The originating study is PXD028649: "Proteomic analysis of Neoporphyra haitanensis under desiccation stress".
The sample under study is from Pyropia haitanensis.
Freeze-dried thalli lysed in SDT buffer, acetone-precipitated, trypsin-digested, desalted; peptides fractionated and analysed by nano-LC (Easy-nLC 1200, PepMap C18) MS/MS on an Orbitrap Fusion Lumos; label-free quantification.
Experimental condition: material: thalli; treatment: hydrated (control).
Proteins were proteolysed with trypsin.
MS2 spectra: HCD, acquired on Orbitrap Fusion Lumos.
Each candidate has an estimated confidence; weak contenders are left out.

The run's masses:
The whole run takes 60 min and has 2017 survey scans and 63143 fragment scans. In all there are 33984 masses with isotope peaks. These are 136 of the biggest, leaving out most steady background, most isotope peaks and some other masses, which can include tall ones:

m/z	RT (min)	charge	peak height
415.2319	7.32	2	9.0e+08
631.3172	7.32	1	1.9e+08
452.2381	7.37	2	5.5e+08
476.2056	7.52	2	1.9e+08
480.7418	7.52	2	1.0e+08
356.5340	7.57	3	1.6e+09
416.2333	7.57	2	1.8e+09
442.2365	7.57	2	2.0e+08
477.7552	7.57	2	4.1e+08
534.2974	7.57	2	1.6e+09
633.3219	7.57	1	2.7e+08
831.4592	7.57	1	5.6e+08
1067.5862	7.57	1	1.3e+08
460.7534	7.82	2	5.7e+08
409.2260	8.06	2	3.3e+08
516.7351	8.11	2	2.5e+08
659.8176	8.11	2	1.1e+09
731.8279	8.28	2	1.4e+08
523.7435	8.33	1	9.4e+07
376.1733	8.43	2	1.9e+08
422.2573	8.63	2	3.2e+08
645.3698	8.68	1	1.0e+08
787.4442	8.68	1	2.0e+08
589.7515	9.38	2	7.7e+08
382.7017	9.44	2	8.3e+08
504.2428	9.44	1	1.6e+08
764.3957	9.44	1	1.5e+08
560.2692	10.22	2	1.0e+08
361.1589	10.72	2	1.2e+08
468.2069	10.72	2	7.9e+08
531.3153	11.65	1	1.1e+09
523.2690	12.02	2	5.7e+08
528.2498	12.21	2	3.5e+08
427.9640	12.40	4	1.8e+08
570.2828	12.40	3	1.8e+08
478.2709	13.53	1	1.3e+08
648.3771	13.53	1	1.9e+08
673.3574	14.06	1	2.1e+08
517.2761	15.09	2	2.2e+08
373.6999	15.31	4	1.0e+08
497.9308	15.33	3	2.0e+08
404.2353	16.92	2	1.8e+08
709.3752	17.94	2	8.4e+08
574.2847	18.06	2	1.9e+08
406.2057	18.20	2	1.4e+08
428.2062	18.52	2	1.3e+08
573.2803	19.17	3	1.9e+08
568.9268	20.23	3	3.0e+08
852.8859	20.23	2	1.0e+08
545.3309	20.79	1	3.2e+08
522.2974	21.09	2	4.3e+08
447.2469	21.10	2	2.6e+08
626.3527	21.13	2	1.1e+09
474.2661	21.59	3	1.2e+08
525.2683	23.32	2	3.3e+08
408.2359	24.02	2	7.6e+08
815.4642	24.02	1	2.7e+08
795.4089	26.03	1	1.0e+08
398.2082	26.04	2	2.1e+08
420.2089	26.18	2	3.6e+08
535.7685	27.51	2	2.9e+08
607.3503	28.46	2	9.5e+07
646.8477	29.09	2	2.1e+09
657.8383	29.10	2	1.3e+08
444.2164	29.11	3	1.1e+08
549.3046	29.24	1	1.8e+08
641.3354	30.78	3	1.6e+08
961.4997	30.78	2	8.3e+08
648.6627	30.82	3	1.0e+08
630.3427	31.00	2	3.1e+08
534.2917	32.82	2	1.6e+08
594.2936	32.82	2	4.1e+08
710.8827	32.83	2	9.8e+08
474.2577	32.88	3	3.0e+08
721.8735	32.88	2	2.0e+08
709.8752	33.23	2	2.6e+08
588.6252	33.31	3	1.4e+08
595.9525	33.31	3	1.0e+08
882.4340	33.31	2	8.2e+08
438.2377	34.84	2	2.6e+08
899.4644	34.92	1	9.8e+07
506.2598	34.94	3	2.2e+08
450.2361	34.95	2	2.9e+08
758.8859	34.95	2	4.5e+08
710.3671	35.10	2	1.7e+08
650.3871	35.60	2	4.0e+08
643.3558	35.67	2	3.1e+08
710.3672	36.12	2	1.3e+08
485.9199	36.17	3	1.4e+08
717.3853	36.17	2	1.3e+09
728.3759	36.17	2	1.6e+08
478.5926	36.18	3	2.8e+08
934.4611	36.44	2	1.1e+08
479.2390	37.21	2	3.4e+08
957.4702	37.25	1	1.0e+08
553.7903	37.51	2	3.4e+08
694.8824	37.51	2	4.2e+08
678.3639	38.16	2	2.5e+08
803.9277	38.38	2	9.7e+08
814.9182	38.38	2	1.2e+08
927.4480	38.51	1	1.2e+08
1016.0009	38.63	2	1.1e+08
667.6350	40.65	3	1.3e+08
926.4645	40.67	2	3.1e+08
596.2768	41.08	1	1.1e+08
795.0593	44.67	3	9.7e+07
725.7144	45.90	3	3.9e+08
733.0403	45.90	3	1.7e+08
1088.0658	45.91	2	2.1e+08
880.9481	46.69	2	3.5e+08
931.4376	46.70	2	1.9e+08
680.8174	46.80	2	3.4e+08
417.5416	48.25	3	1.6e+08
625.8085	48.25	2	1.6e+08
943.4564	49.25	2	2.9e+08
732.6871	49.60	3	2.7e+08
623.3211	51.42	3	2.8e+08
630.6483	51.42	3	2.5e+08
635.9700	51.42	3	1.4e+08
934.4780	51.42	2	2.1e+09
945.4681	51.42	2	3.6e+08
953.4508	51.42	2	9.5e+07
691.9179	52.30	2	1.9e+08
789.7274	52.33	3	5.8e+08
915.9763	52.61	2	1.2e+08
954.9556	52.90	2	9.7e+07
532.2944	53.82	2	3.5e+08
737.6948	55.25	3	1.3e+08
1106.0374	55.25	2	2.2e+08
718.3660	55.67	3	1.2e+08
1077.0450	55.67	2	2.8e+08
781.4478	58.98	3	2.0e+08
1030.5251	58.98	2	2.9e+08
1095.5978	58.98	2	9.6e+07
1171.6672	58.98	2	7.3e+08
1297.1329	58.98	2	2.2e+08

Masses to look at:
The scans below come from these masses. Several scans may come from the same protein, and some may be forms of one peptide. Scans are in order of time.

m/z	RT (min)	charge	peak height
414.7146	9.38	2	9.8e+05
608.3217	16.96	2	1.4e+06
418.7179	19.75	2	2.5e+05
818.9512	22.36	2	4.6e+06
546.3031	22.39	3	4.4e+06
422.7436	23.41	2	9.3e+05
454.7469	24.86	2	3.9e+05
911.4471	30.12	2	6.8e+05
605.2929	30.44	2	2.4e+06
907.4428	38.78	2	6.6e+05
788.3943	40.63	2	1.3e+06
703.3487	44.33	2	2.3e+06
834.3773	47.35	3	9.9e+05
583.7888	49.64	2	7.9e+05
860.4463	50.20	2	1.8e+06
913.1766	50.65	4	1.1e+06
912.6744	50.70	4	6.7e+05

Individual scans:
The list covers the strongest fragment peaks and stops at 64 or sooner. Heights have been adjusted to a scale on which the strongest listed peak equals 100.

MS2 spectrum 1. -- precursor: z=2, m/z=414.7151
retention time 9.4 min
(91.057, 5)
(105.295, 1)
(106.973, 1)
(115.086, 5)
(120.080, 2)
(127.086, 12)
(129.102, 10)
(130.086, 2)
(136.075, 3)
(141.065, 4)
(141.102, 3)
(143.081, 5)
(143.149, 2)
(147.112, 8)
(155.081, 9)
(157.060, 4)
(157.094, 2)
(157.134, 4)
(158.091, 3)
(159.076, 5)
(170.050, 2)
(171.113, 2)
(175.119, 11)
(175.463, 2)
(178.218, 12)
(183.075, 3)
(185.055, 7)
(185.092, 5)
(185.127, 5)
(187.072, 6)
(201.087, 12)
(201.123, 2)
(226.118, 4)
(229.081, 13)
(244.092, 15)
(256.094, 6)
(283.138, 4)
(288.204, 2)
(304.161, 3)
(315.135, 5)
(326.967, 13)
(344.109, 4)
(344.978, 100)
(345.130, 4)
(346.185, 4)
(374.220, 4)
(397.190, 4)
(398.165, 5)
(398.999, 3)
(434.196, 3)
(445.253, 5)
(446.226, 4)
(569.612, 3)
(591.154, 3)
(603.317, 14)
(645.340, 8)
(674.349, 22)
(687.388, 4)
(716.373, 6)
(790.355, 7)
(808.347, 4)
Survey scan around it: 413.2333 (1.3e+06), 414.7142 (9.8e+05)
Ions assigned:
ion	m/z
a2	127.086
b2	155.081
y1-17	158.091
y1	175.119
b3	226.118
b4	283.138
y2	288.204
y5	603.317
y6	674.349
Call: GPAGEELR (0.60) or anything else (0.40)
Source protein: Uncharacterized protein (I4F81_008860, A0ACC3C7Y7, Pyropia yezoensis), if the peptide is right

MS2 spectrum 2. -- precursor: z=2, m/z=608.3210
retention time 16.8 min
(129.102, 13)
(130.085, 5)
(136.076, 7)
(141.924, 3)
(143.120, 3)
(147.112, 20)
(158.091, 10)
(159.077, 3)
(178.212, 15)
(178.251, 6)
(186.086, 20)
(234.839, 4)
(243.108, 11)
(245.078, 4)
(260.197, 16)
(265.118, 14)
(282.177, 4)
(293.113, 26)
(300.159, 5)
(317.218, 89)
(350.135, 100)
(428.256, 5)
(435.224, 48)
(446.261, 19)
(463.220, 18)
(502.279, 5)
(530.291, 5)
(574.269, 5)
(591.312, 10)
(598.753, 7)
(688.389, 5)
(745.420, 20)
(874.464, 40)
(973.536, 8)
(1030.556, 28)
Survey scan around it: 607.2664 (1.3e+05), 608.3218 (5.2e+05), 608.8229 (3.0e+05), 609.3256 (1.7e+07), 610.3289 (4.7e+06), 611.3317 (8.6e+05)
Ions assigned:
ion	m/z
a2	158.091
b2	186.086
b3	243.108
y6	688.389
y7	745.420
y8	874.464
y9	973.536
y10	1030.556
Call: NAGVEGSVVVER (0.90)
Source protein: Uncharacterized protein (I4F81_002477, A0ACC3BPP5, Pyropia yezoensis)

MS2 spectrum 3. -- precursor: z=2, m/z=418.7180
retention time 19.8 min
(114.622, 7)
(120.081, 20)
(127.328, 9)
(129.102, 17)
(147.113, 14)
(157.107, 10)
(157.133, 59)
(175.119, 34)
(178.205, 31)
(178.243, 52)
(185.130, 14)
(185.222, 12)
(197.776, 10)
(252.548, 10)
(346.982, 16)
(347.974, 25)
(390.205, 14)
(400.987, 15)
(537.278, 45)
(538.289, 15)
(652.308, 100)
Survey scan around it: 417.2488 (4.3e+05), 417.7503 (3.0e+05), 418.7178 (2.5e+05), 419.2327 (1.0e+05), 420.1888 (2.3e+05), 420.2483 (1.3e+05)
Ions assigned:
ion	m/z
imm F	120.081
y1-18	157.107
a2	157.133
y1	175.119
b2	185.130
y3	390.205
y4	537.278
y5	652.308
Call: ALDFTNR (0.75) or anything else (0.25)
Source protein: Uncharacterized protein (I4F81_005763, A0ACC3C083, Pyropia yezoensis), if the peptide is right

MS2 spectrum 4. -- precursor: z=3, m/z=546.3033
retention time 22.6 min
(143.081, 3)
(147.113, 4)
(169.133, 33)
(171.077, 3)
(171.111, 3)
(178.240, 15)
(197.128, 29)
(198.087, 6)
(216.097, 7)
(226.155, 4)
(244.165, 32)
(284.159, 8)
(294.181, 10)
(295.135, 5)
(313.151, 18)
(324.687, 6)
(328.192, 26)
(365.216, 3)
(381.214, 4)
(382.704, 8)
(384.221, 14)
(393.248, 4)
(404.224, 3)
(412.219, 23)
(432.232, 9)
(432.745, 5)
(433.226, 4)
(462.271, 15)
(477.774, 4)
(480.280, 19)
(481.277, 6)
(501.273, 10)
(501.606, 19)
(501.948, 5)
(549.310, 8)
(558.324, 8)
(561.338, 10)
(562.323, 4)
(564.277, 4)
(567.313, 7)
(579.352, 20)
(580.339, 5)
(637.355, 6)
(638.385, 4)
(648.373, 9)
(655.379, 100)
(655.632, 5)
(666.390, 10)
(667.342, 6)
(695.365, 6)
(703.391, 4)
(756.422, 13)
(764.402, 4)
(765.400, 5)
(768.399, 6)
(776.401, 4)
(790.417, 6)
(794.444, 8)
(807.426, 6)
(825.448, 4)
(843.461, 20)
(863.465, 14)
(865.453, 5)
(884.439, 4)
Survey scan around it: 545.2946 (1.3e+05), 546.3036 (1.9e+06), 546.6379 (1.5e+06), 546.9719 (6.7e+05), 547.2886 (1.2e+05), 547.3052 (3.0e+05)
Ions assigned:
ion	m/z
y1	147.113
a2	169.133
b2	197.128
internal SQ-18	198.087
internal SQ	216.097
y2-18	226.155
y2	244.165
internal PVS	284.159
b3	294.181
internal PTN	313.151
y6^2	328.192
internal PPVS	381.214
b4	393.248
internal PTNV	412.219
b5-18	462.271
b5	480.280
y5	558.324
b6-18	561.338
internal PPVSVS	567.313
b6	579.352
y6-18	637.355
a7	638.385
b7-18	648.373
y6	655.379
b7	666.390
y7	756.422
b8	794.444
y8-18	825.448
y8	843.461
b9-18	863.465
Call: VPPVSVSQSTPTNVPK (0.98)
Source protein: Uncharacterized protein (I4F81_000078, A0ACC3BHV4, Pyropia yezoensis)

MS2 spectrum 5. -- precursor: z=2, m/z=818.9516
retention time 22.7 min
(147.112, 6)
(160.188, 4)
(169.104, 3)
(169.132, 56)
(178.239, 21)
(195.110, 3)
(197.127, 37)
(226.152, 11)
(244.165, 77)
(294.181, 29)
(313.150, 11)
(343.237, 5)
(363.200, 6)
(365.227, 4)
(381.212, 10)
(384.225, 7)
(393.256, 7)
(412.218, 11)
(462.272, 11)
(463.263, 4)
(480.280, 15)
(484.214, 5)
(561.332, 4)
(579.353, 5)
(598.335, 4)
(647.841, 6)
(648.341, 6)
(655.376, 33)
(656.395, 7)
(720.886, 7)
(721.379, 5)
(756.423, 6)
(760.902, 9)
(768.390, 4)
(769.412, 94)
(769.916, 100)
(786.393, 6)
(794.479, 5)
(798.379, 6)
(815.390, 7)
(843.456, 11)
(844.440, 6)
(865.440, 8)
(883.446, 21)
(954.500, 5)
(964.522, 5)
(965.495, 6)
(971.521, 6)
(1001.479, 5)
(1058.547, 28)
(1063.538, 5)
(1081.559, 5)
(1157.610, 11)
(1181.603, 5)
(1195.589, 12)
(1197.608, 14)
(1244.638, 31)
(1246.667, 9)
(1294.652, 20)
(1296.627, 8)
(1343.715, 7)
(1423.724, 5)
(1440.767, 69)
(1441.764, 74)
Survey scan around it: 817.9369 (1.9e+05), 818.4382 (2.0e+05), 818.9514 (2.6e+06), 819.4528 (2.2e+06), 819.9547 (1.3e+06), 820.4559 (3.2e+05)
Same neutral mass as scan 4, at another charge and at about the same time. The peaks in common include that scan's b3, b5, b6, y1, y2, y6, y7 and y8.
Ions assigned:
ion	m/z
y1	147.112
a2	169.132
internal PP	195.110
b2	197.127
y2	244.165
b3	294.181
internal PTN	313.150
y3	343.237
internal PPVS	381.212
internal PTNV	412.218
b5-18	462.272
b5	480.280
b6-18	561.332
b6	579.353
y6	655.376
y14^2	720.886
y7	756.423
y15-17^2	760.902
y15^2	769.412
y15^2 isotope	769.916
y8	843.456
b10-17	965.495
y9	971.521
y10	1058.547
y11	1157.610
y12	1244.638
b13	1294.652
y13	1343.715
y14-17	1423.724
y14	1440.767
y14 isotope	1441.764
Call: VPPVSVSQSTPTNVPK (0.99)
Source protein: Uncharacterized protein (I4F81_000078, A0ACC3BHV4, Pyropia yezoensis)

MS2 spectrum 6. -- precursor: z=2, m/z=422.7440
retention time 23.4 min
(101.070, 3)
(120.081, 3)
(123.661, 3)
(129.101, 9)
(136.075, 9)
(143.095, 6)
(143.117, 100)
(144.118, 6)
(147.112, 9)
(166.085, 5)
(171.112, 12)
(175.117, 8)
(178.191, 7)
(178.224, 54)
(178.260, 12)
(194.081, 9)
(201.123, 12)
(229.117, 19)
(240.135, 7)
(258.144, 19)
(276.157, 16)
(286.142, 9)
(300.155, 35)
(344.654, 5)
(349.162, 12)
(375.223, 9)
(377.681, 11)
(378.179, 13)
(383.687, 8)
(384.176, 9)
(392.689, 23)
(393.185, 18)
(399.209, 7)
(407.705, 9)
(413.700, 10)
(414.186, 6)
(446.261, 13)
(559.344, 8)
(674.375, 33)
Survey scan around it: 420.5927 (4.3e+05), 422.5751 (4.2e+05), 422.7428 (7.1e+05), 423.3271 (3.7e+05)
Ions assigned:
ion	m/z
y1-18	129.101
a2	143.117
a2 isotope	144.118
y1	147.112
b2	171.112
internal ID-28	201.123
internal ID	229.117
a3	258.144
y2	276.157
b3	286.142
internal DLA	300.155
y3	375.223
y4	446.261
y5	559.344
y6	674.375
Call: GIDLAVEK (0.99)
Source protein: Uncharacterized protein (I4F81_002477, A0ACC3BPP5, Pyropia yezoensis)

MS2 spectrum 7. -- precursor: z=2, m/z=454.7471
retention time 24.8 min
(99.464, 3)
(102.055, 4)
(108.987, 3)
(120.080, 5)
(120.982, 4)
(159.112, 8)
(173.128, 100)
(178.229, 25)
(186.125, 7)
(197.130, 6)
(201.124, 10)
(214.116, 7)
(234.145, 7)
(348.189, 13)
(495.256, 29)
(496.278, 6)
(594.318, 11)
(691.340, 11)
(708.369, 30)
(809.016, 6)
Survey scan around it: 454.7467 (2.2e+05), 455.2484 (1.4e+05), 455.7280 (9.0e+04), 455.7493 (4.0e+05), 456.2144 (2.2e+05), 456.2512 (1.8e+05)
Ions assigned:
ion	m/z
imm F	120.080
a2	173.128
b2	201.124
y2	234.145
y3	348.189
y4	495.256
y6-17	691.340
y6	708.369
Call: SLNVFNSK (0.99)
Source protein: Uncharacterized protein (I4F81_002967, A0ACC3BR16, Pyropia yezoensis)

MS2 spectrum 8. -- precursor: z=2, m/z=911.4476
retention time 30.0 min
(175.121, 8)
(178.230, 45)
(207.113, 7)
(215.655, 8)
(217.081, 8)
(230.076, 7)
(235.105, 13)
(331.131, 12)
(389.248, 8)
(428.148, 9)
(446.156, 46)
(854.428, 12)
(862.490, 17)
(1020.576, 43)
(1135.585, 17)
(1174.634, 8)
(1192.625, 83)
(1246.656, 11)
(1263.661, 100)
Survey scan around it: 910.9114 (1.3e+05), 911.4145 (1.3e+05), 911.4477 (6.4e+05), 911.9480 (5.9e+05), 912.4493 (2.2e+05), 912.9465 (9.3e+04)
Ions assigned:
ion	m/z
y1	175.121
b2	217.081
internal ND	230.076
b3	331.131
y3	389.248
b4-18	428.148
b4	446.156
y8	862.490
y10	1020.576
y11	1135.585
y12-18	1174.634
y12	1192.625
y13-17	1246.656
y13	1263.661
Call: DTNDIAGDGTTTATVLTR (0.99)
Source protein: Uncharacterized protein (I4F81_002477, A0ACC3BPP5, Pyropia yezoensis)

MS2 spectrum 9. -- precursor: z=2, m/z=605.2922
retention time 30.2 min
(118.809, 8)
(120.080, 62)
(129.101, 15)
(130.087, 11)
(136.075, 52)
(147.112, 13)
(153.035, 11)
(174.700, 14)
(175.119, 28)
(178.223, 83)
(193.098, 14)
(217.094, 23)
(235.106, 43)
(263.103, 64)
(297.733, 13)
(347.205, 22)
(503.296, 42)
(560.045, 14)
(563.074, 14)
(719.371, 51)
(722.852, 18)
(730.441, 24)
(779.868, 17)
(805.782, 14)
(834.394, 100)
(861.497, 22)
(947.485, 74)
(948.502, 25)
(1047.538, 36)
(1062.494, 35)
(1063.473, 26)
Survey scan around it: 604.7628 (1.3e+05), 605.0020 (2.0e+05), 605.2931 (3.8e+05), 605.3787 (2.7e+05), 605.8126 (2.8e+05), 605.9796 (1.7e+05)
Ions assigned:
ion	m/z
imm F	120.080
y1	175.119
a2	235.106
b2	263.103
y3	347.205
y5	503.296
y7	719.371
y8	834.394
y9	947.485
y10	1062.494
Call: FDLDDTGVATR (0.99)
Source protein: Uncharacterized protein (I4F81_002967, A0ACC3BR16, Pyropia yezoensis)

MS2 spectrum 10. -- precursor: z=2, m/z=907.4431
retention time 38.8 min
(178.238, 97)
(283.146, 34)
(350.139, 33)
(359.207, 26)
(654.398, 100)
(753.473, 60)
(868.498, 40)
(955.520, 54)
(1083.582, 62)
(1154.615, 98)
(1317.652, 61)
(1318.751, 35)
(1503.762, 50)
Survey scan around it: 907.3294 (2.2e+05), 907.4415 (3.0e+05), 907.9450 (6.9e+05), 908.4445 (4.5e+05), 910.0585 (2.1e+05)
Ions assigned:
ion	m/z
a2	283.146
internal GEY	350.139
y3	359.207
y6	654.398
y7	753.473
y8	868.498
y9	955.520
y10	1083.582
y11	1154.615
y14	1503.762
Call: YFGEYAQSDVPVVSPR (0.99)
Source protein: Uncharacterized protein (I4F81_005763, A0ACC3C083, Pyropia yezoensis)

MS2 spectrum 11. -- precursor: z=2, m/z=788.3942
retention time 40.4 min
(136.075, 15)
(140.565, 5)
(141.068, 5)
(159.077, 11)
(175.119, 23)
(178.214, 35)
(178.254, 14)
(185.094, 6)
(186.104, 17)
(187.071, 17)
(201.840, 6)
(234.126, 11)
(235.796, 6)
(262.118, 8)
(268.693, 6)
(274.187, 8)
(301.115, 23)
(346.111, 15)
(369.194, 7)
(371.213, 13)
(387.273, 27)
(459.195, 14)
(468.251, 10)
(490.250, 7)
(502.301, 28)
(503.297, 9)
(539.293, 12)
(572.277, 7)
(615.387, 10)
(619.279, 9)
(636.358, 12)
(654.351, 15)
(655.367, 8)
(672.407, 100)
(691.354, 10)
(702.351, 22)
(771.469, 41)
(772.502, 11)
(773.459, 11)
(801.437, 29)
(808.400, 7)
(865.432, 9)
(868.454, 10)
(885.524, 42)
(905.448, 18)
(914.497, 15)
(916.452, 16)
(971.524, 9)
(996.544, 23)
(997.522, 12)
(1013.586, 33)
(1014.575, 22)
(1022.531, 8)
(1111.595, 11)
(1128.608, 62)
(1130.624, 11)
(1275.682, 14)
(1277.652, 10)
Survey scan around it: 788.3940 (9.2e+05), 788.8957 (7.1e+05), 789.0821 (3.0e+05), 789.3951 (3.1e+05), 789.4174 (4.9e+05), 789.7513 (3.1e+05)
Ions assigned:
ion	m/z
a2	159.077
y1	175.119
b2	187.071
internal NF-28	234.126
internal NF	262.118
y2	274.187
b3	301.115
y3	387.273
y4	502.301
y5	615.387
y6-17	655.367
y6	672.407
y7	771.469
y8	885.524
y9-17	996.544
y9	1013.586
y10-17	1111.595
y10	1128.608
y11	1275.682
Call: GENFDQNVGIDIVR (0.99)
Source protein: Uncharacterized protein (I4F81_002477, A0ACC3BPP5, Pyropia yezoensis)

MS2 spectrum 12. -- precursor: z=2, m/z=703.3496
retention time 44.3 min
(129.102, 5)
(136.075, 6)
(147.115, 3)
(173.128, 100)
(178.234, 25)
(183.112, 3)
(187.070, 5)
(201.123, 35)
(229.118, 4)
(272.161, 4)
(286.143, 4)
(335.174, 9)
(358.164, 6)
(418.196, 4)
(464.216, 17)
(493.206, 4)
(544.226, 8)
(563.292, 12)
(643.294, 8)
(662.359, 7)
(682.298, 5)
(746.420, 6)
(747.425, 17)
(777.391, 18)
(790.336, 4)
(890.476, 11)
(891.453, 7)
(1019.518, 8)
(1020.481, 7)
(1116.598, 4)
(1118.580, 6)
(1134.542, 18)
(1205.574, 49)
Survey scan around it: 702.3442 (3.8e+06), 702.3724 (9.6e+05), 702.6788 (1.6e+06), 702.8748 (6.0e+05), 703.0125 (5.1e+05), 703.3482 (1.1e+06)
Ions assigned:
ion	m/z
y1-18	129.102
y1	147.115
a2	173.128
b2-18	183.112
b2	201.123
internal LD	229.118
b3	272.161
internal VAD	286.143
y3	335.174
internal DEL	358.164
y4	464.216
y5	563.292
y6	662.359
y7	777.391
y8	890.476
y9	1019.518
y10	1134.542
y11	1205.574
Call: TVADELDVVEGMK (0.99)
Source protein: Uncharacterized protein (I4F81_002477, A0ACC3BPP5, Pyropia yezoensis)

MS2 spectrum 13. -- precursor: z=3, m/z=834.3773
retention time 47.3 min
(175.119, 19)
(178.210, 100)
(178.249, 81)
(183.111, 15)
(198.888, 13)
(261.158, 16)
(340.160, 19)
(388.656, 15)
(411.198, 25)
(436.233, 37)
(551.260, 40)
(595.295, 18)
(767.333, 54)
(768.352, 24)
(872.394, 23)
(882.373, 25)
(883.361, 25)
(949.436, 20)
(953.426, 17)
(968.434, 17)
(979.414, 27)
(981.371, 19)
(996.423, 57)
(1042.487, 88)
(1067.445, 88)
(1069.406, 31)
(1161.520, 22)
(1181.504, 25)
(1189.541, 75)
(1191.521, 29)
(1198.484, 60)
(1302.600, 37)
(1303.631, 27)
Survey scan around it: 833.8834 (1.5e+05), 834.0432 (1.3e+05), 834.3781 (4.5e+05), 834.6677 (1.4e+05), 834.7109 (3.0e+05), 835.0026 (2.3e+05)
Ions assigned:
ion	m/z
y1	175.119
y3	436.233
y4	551.260
y6	767.333
y7	882.373
b9-18	953.426
b10	1042.487
y9	1067.445
b11	1189.541
y10	1198.484
Call: EGGVDRQ[Deamidated]EVAFLMANDTDDFNR as its M+1 isotope (0.90)
Source protein: Uncharacterized protein (I4F81_002967, A0ACC3BR16, Pyropia yezoensis)

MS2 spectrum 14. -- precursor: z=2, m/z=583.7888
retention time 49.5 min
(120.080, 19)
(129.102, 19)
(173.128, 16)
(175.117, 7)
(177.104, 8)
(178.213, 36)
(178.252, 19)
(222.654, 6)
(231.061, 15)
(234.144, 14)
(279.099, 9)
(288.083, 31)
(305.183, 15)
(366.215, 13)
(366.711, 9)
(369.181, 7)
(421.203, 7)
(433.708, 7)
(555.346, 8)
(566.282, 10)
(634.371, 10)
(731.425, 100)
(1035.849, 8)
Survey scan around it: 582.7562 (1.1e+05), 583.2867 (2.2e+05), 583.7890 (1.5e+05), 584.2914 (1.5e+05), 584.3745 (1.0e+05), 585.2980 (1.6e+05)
Ions assigned:
ion	m/z
imm F	120.080
y1	175.117
b2	231.061
b3	288.083
y6^2	366.215
y5	634.371
y6	731.425
Call: DDGFPFLQAR as its M+1 isotope (0.99)
Source protein: Uncharacterized protein (I4F81_005763, A0ACC3C083, Pyropia yezoensis)

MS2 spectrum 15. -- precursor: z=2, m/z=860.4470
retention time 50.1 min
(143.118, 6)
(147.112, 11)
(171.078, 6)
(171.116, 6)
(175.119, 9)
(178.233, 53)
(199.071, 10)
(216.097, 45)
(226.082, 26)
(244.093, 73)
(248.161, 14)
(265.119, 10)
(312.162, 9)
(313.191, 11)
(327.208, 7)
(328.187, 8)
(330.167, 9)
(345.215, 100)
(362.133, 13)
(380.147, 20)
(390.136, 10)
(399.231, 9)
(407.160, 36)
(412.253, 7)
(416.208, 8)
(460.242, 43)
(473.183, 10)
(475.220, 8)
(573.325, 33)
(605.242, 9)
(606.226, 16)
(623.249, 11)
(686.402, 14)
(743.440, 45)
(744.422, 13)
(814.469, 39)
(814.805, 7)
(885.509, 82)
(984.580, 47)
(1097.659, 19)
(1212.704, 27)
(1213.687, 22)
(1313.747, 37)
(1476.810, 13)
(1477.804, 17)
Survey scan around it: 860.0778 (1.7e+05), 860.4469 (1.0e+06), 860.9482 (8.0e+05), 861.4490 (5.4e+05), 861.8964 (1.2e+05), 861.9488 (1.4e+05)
Ions assigned:
ion	m/z
y1	147.112
a2	216.097
b2-18	226.082
b2	244.093
y2	248.161
internal YT	265.119
internal AAGI	313.191
y3-18	327.208
y3-17	328.187
internal TDL	330.167
y3	345.215
internal YTD	380.147
b3-17	390.136
y8-17^2	399.231
b3	407.160
y4	460.242
y5	573.325
y6	686.402
y7	743.440
y8	814.469
y9	885.509
y10	984.580
y11	1097.659
y12	1212.704
y13	1313.747
y14	1476.810
y14 isotope	1477.804
Call: NEYTDLVAAGIIDPTK (0.99)
Source protein: Uncharacterized protein (I4F81_002477, A0ACC3BPP5, Pyropia yezoensis)

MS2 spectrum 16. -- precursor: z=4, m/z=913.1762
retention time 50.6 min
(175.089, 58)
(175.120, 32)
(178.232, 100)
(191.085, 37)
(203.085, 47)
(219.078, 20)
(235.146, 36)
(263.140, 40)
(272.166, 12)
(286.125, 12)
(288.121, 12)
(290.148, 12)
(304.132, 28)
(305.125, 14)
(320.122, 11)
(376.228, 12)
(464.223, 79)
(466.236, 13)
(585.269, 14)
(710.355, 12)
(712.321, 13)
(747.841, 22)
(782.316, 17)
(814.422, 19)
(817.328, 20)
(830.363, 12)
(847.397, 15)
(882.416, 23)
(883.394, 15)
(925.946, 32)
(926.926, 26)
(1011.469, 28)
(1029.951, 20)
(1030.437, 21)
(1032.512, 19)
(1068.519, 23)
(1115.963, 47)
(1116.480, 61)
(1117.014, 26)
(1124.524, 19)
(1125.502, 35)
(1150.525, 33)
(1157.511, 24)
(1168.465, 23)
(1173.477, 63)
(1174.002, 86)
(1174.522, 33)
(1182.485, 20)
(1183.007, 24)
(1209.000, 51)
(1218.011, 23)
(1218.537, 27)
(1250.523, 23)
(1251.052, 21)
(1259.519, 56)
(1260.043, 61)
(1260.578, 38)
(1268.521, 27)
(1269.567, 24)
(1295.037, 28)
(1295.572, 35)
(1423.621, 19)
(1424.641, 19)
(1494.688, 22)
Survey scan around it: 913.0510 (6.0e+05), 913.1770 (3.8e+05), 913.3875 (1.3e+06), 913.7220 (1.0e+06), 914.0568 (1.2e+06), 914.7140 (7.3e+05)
Ions assigned:
ion	m/z
y1	175.120
a2	235.146
b2	263.140
b3	376.228
y11^2	712.321
y12^2	747.841
y7-17	830.363
y7	847.397
y15^2	882.416
y16^2	925.946
y9	1157.511
y10-18	1268.521
y11	1423.621
y12	1494.688
Call: YVLASPETATDSDYNGISGVIAHEYFHNYSGNR as its M+2 isotope (0.70) or YVLASPETATDSDYN[Deamidated]GISGVIAHEYFHNYSGNR as its M+1 isotope (0.15)
Source protein: Uncharacterized protein (I4F81_002967, A0ACC3BR16, Pyropia yezoensis)

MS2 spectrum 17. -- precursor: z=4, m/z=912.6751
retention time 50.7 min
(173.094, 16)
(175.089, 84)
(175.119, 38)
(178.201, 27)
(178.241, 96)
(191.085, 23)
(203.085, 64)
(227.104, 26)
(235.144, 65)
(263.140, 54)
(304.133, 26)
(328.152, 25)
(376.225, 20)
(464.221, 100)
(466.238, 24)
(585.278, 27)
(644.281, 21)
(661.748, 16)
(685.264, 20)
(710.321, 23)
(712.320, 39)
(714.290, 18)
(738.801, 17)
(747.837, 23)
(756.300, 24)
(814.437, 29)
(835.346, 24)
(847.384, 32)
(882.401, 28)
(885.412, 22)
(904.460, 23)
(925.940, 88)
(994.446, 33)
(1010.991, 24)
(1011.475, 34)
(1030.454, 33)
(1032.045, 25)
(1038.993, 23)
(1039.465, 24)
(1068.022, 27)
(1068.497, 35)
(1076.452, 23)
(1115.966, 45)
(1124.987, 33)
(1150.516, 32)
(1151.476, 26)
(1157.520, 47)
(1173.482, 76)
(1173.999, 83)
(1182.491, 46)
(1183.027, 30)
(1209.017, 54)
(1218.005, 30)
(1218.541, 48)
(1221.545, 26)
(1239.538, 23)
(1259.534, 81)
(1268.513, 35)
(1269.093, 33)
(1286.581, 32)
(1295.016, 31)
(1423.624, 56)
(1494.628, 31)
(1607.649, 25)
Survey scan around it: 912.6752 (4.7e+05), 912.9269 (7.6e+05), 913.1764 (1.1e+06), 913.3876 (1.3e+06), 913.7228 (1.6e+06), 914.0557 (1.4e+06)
Ions assigned:
ion	m/z
y1	175.119
a2	235.144
b2	263.140
internal PET	328.152
b3	376.225
y6	710.321
y11^2	712.320
y12^2	747.837
y7	847.384
y15^2	882.401
y16^2	925.940
y8	994.446
y18^2	1010.991
y19^2	1068.022
y9	1157.520
y11	1423.624
y12	1494.628
Call: YVLASPETATDSDYNGISGVIAHEYFHNYSGNR (0.90)
Source protein: Uncharacterized protein (I4F81_002967, A0ACC3BR16, Pyropia yezoensis)

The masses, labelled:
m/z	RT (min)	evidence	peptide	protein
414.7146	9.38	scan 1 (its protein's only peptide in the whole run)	GPAGEELR (uncertain)	Uncharacterized protein (A0ACC3C7Y7), if the peptide is right (rests on one peptide)
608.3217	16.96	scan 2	NAGVEGSVVVER	Uncharacterized protein (A0ACC3BPP5)
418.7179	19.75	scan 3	ALDFTNR (uncertain)	Uncharacterized protein (A0ACC3C083), if the peptide is right
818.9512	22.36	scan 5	VPPVSVSQSTPTNVPK	Uncharacterized protein (A0ACC3BHV4)
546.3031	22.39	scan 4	VPPVSVSQSTPTNVPK	Uncharacterized protein (A0ACC3BHV4)
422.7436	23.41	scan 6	GIDLAVEK	Uncharacterized protein (A0ACC3BPP5)
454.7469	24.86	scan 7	SLNVFNSK	Uncharacterized protein (A0ACC3BR16)
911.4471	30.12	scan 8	DTNDIAGDGTTTATVLTR	Uncharacterized protein (A0ACC3BPP5)
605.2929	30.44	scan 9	FDLDDTGVATR	Uncharacterized protein (A0ACC3BR16)
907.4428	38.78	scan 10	YFGEYAQSDVPVVSPR	Uncharacterized protein (A0ACC3C083)
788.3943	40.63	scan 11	GENFDQNVGIDIVR	Uncharacterized protein (A0ACC3BPP5)
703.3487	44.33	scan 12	TVADELDVVEGMK	Uncharacterized protein (A0ACC3BPP5)
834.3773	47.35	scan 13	EGGVDRQ[Deamidated]EVAFLMANDTDDFNR as its M+1 isotope	Uncharacterized protein (A0ACC3BR16)
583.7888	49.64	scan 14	DDGFPFLQAR as its M+1 isotope	Uncharacterized protein (A0ACC3C083)
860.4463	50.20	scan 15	NEYTDLVAAGIIDPTK	Uncharacterized protein (A0ACC3BPP5)
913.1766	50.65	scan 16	YVLASPETATDSDYNGISGVIAHEYFHNYSGNR as its M+2 isotope (uncertain)	Uncharacterized protein (A0ACC3BR16)
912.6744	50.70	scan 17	YVLASPETATDSDYNGISGVIAHEYFHNYSGNR	Uncharacterized protein (A0ACC3BR16)

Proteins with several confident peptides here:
- Scans 2, 6, 8, 11, 12 and 15: 6 peptides of Uncharacterized protein (I4F81_002477, A0ACC3BPP5, Pyropia yezoensis). These scans cover residues 111-128, 150-157, 213-225, 463-476, 489-500 and 517-532 of its 591 residues.
- Scans 7, 9, 13, 16 and 17: 4 peptides of Uncharacterized protein (I4F81_002967, A0ACC3BR16, Pyropia yezoensis). These scans cover residues 112-122, 364-404 and 650-671 of its 986 residues.
- Scans 10 and 14: 2 peptides of Uncharacterized protein (I4F81_005763, A0ACC3C083, Pyropia yezoensis). These scans cover residues 127-152 of its 328 residues. Scan 3 may belong here too.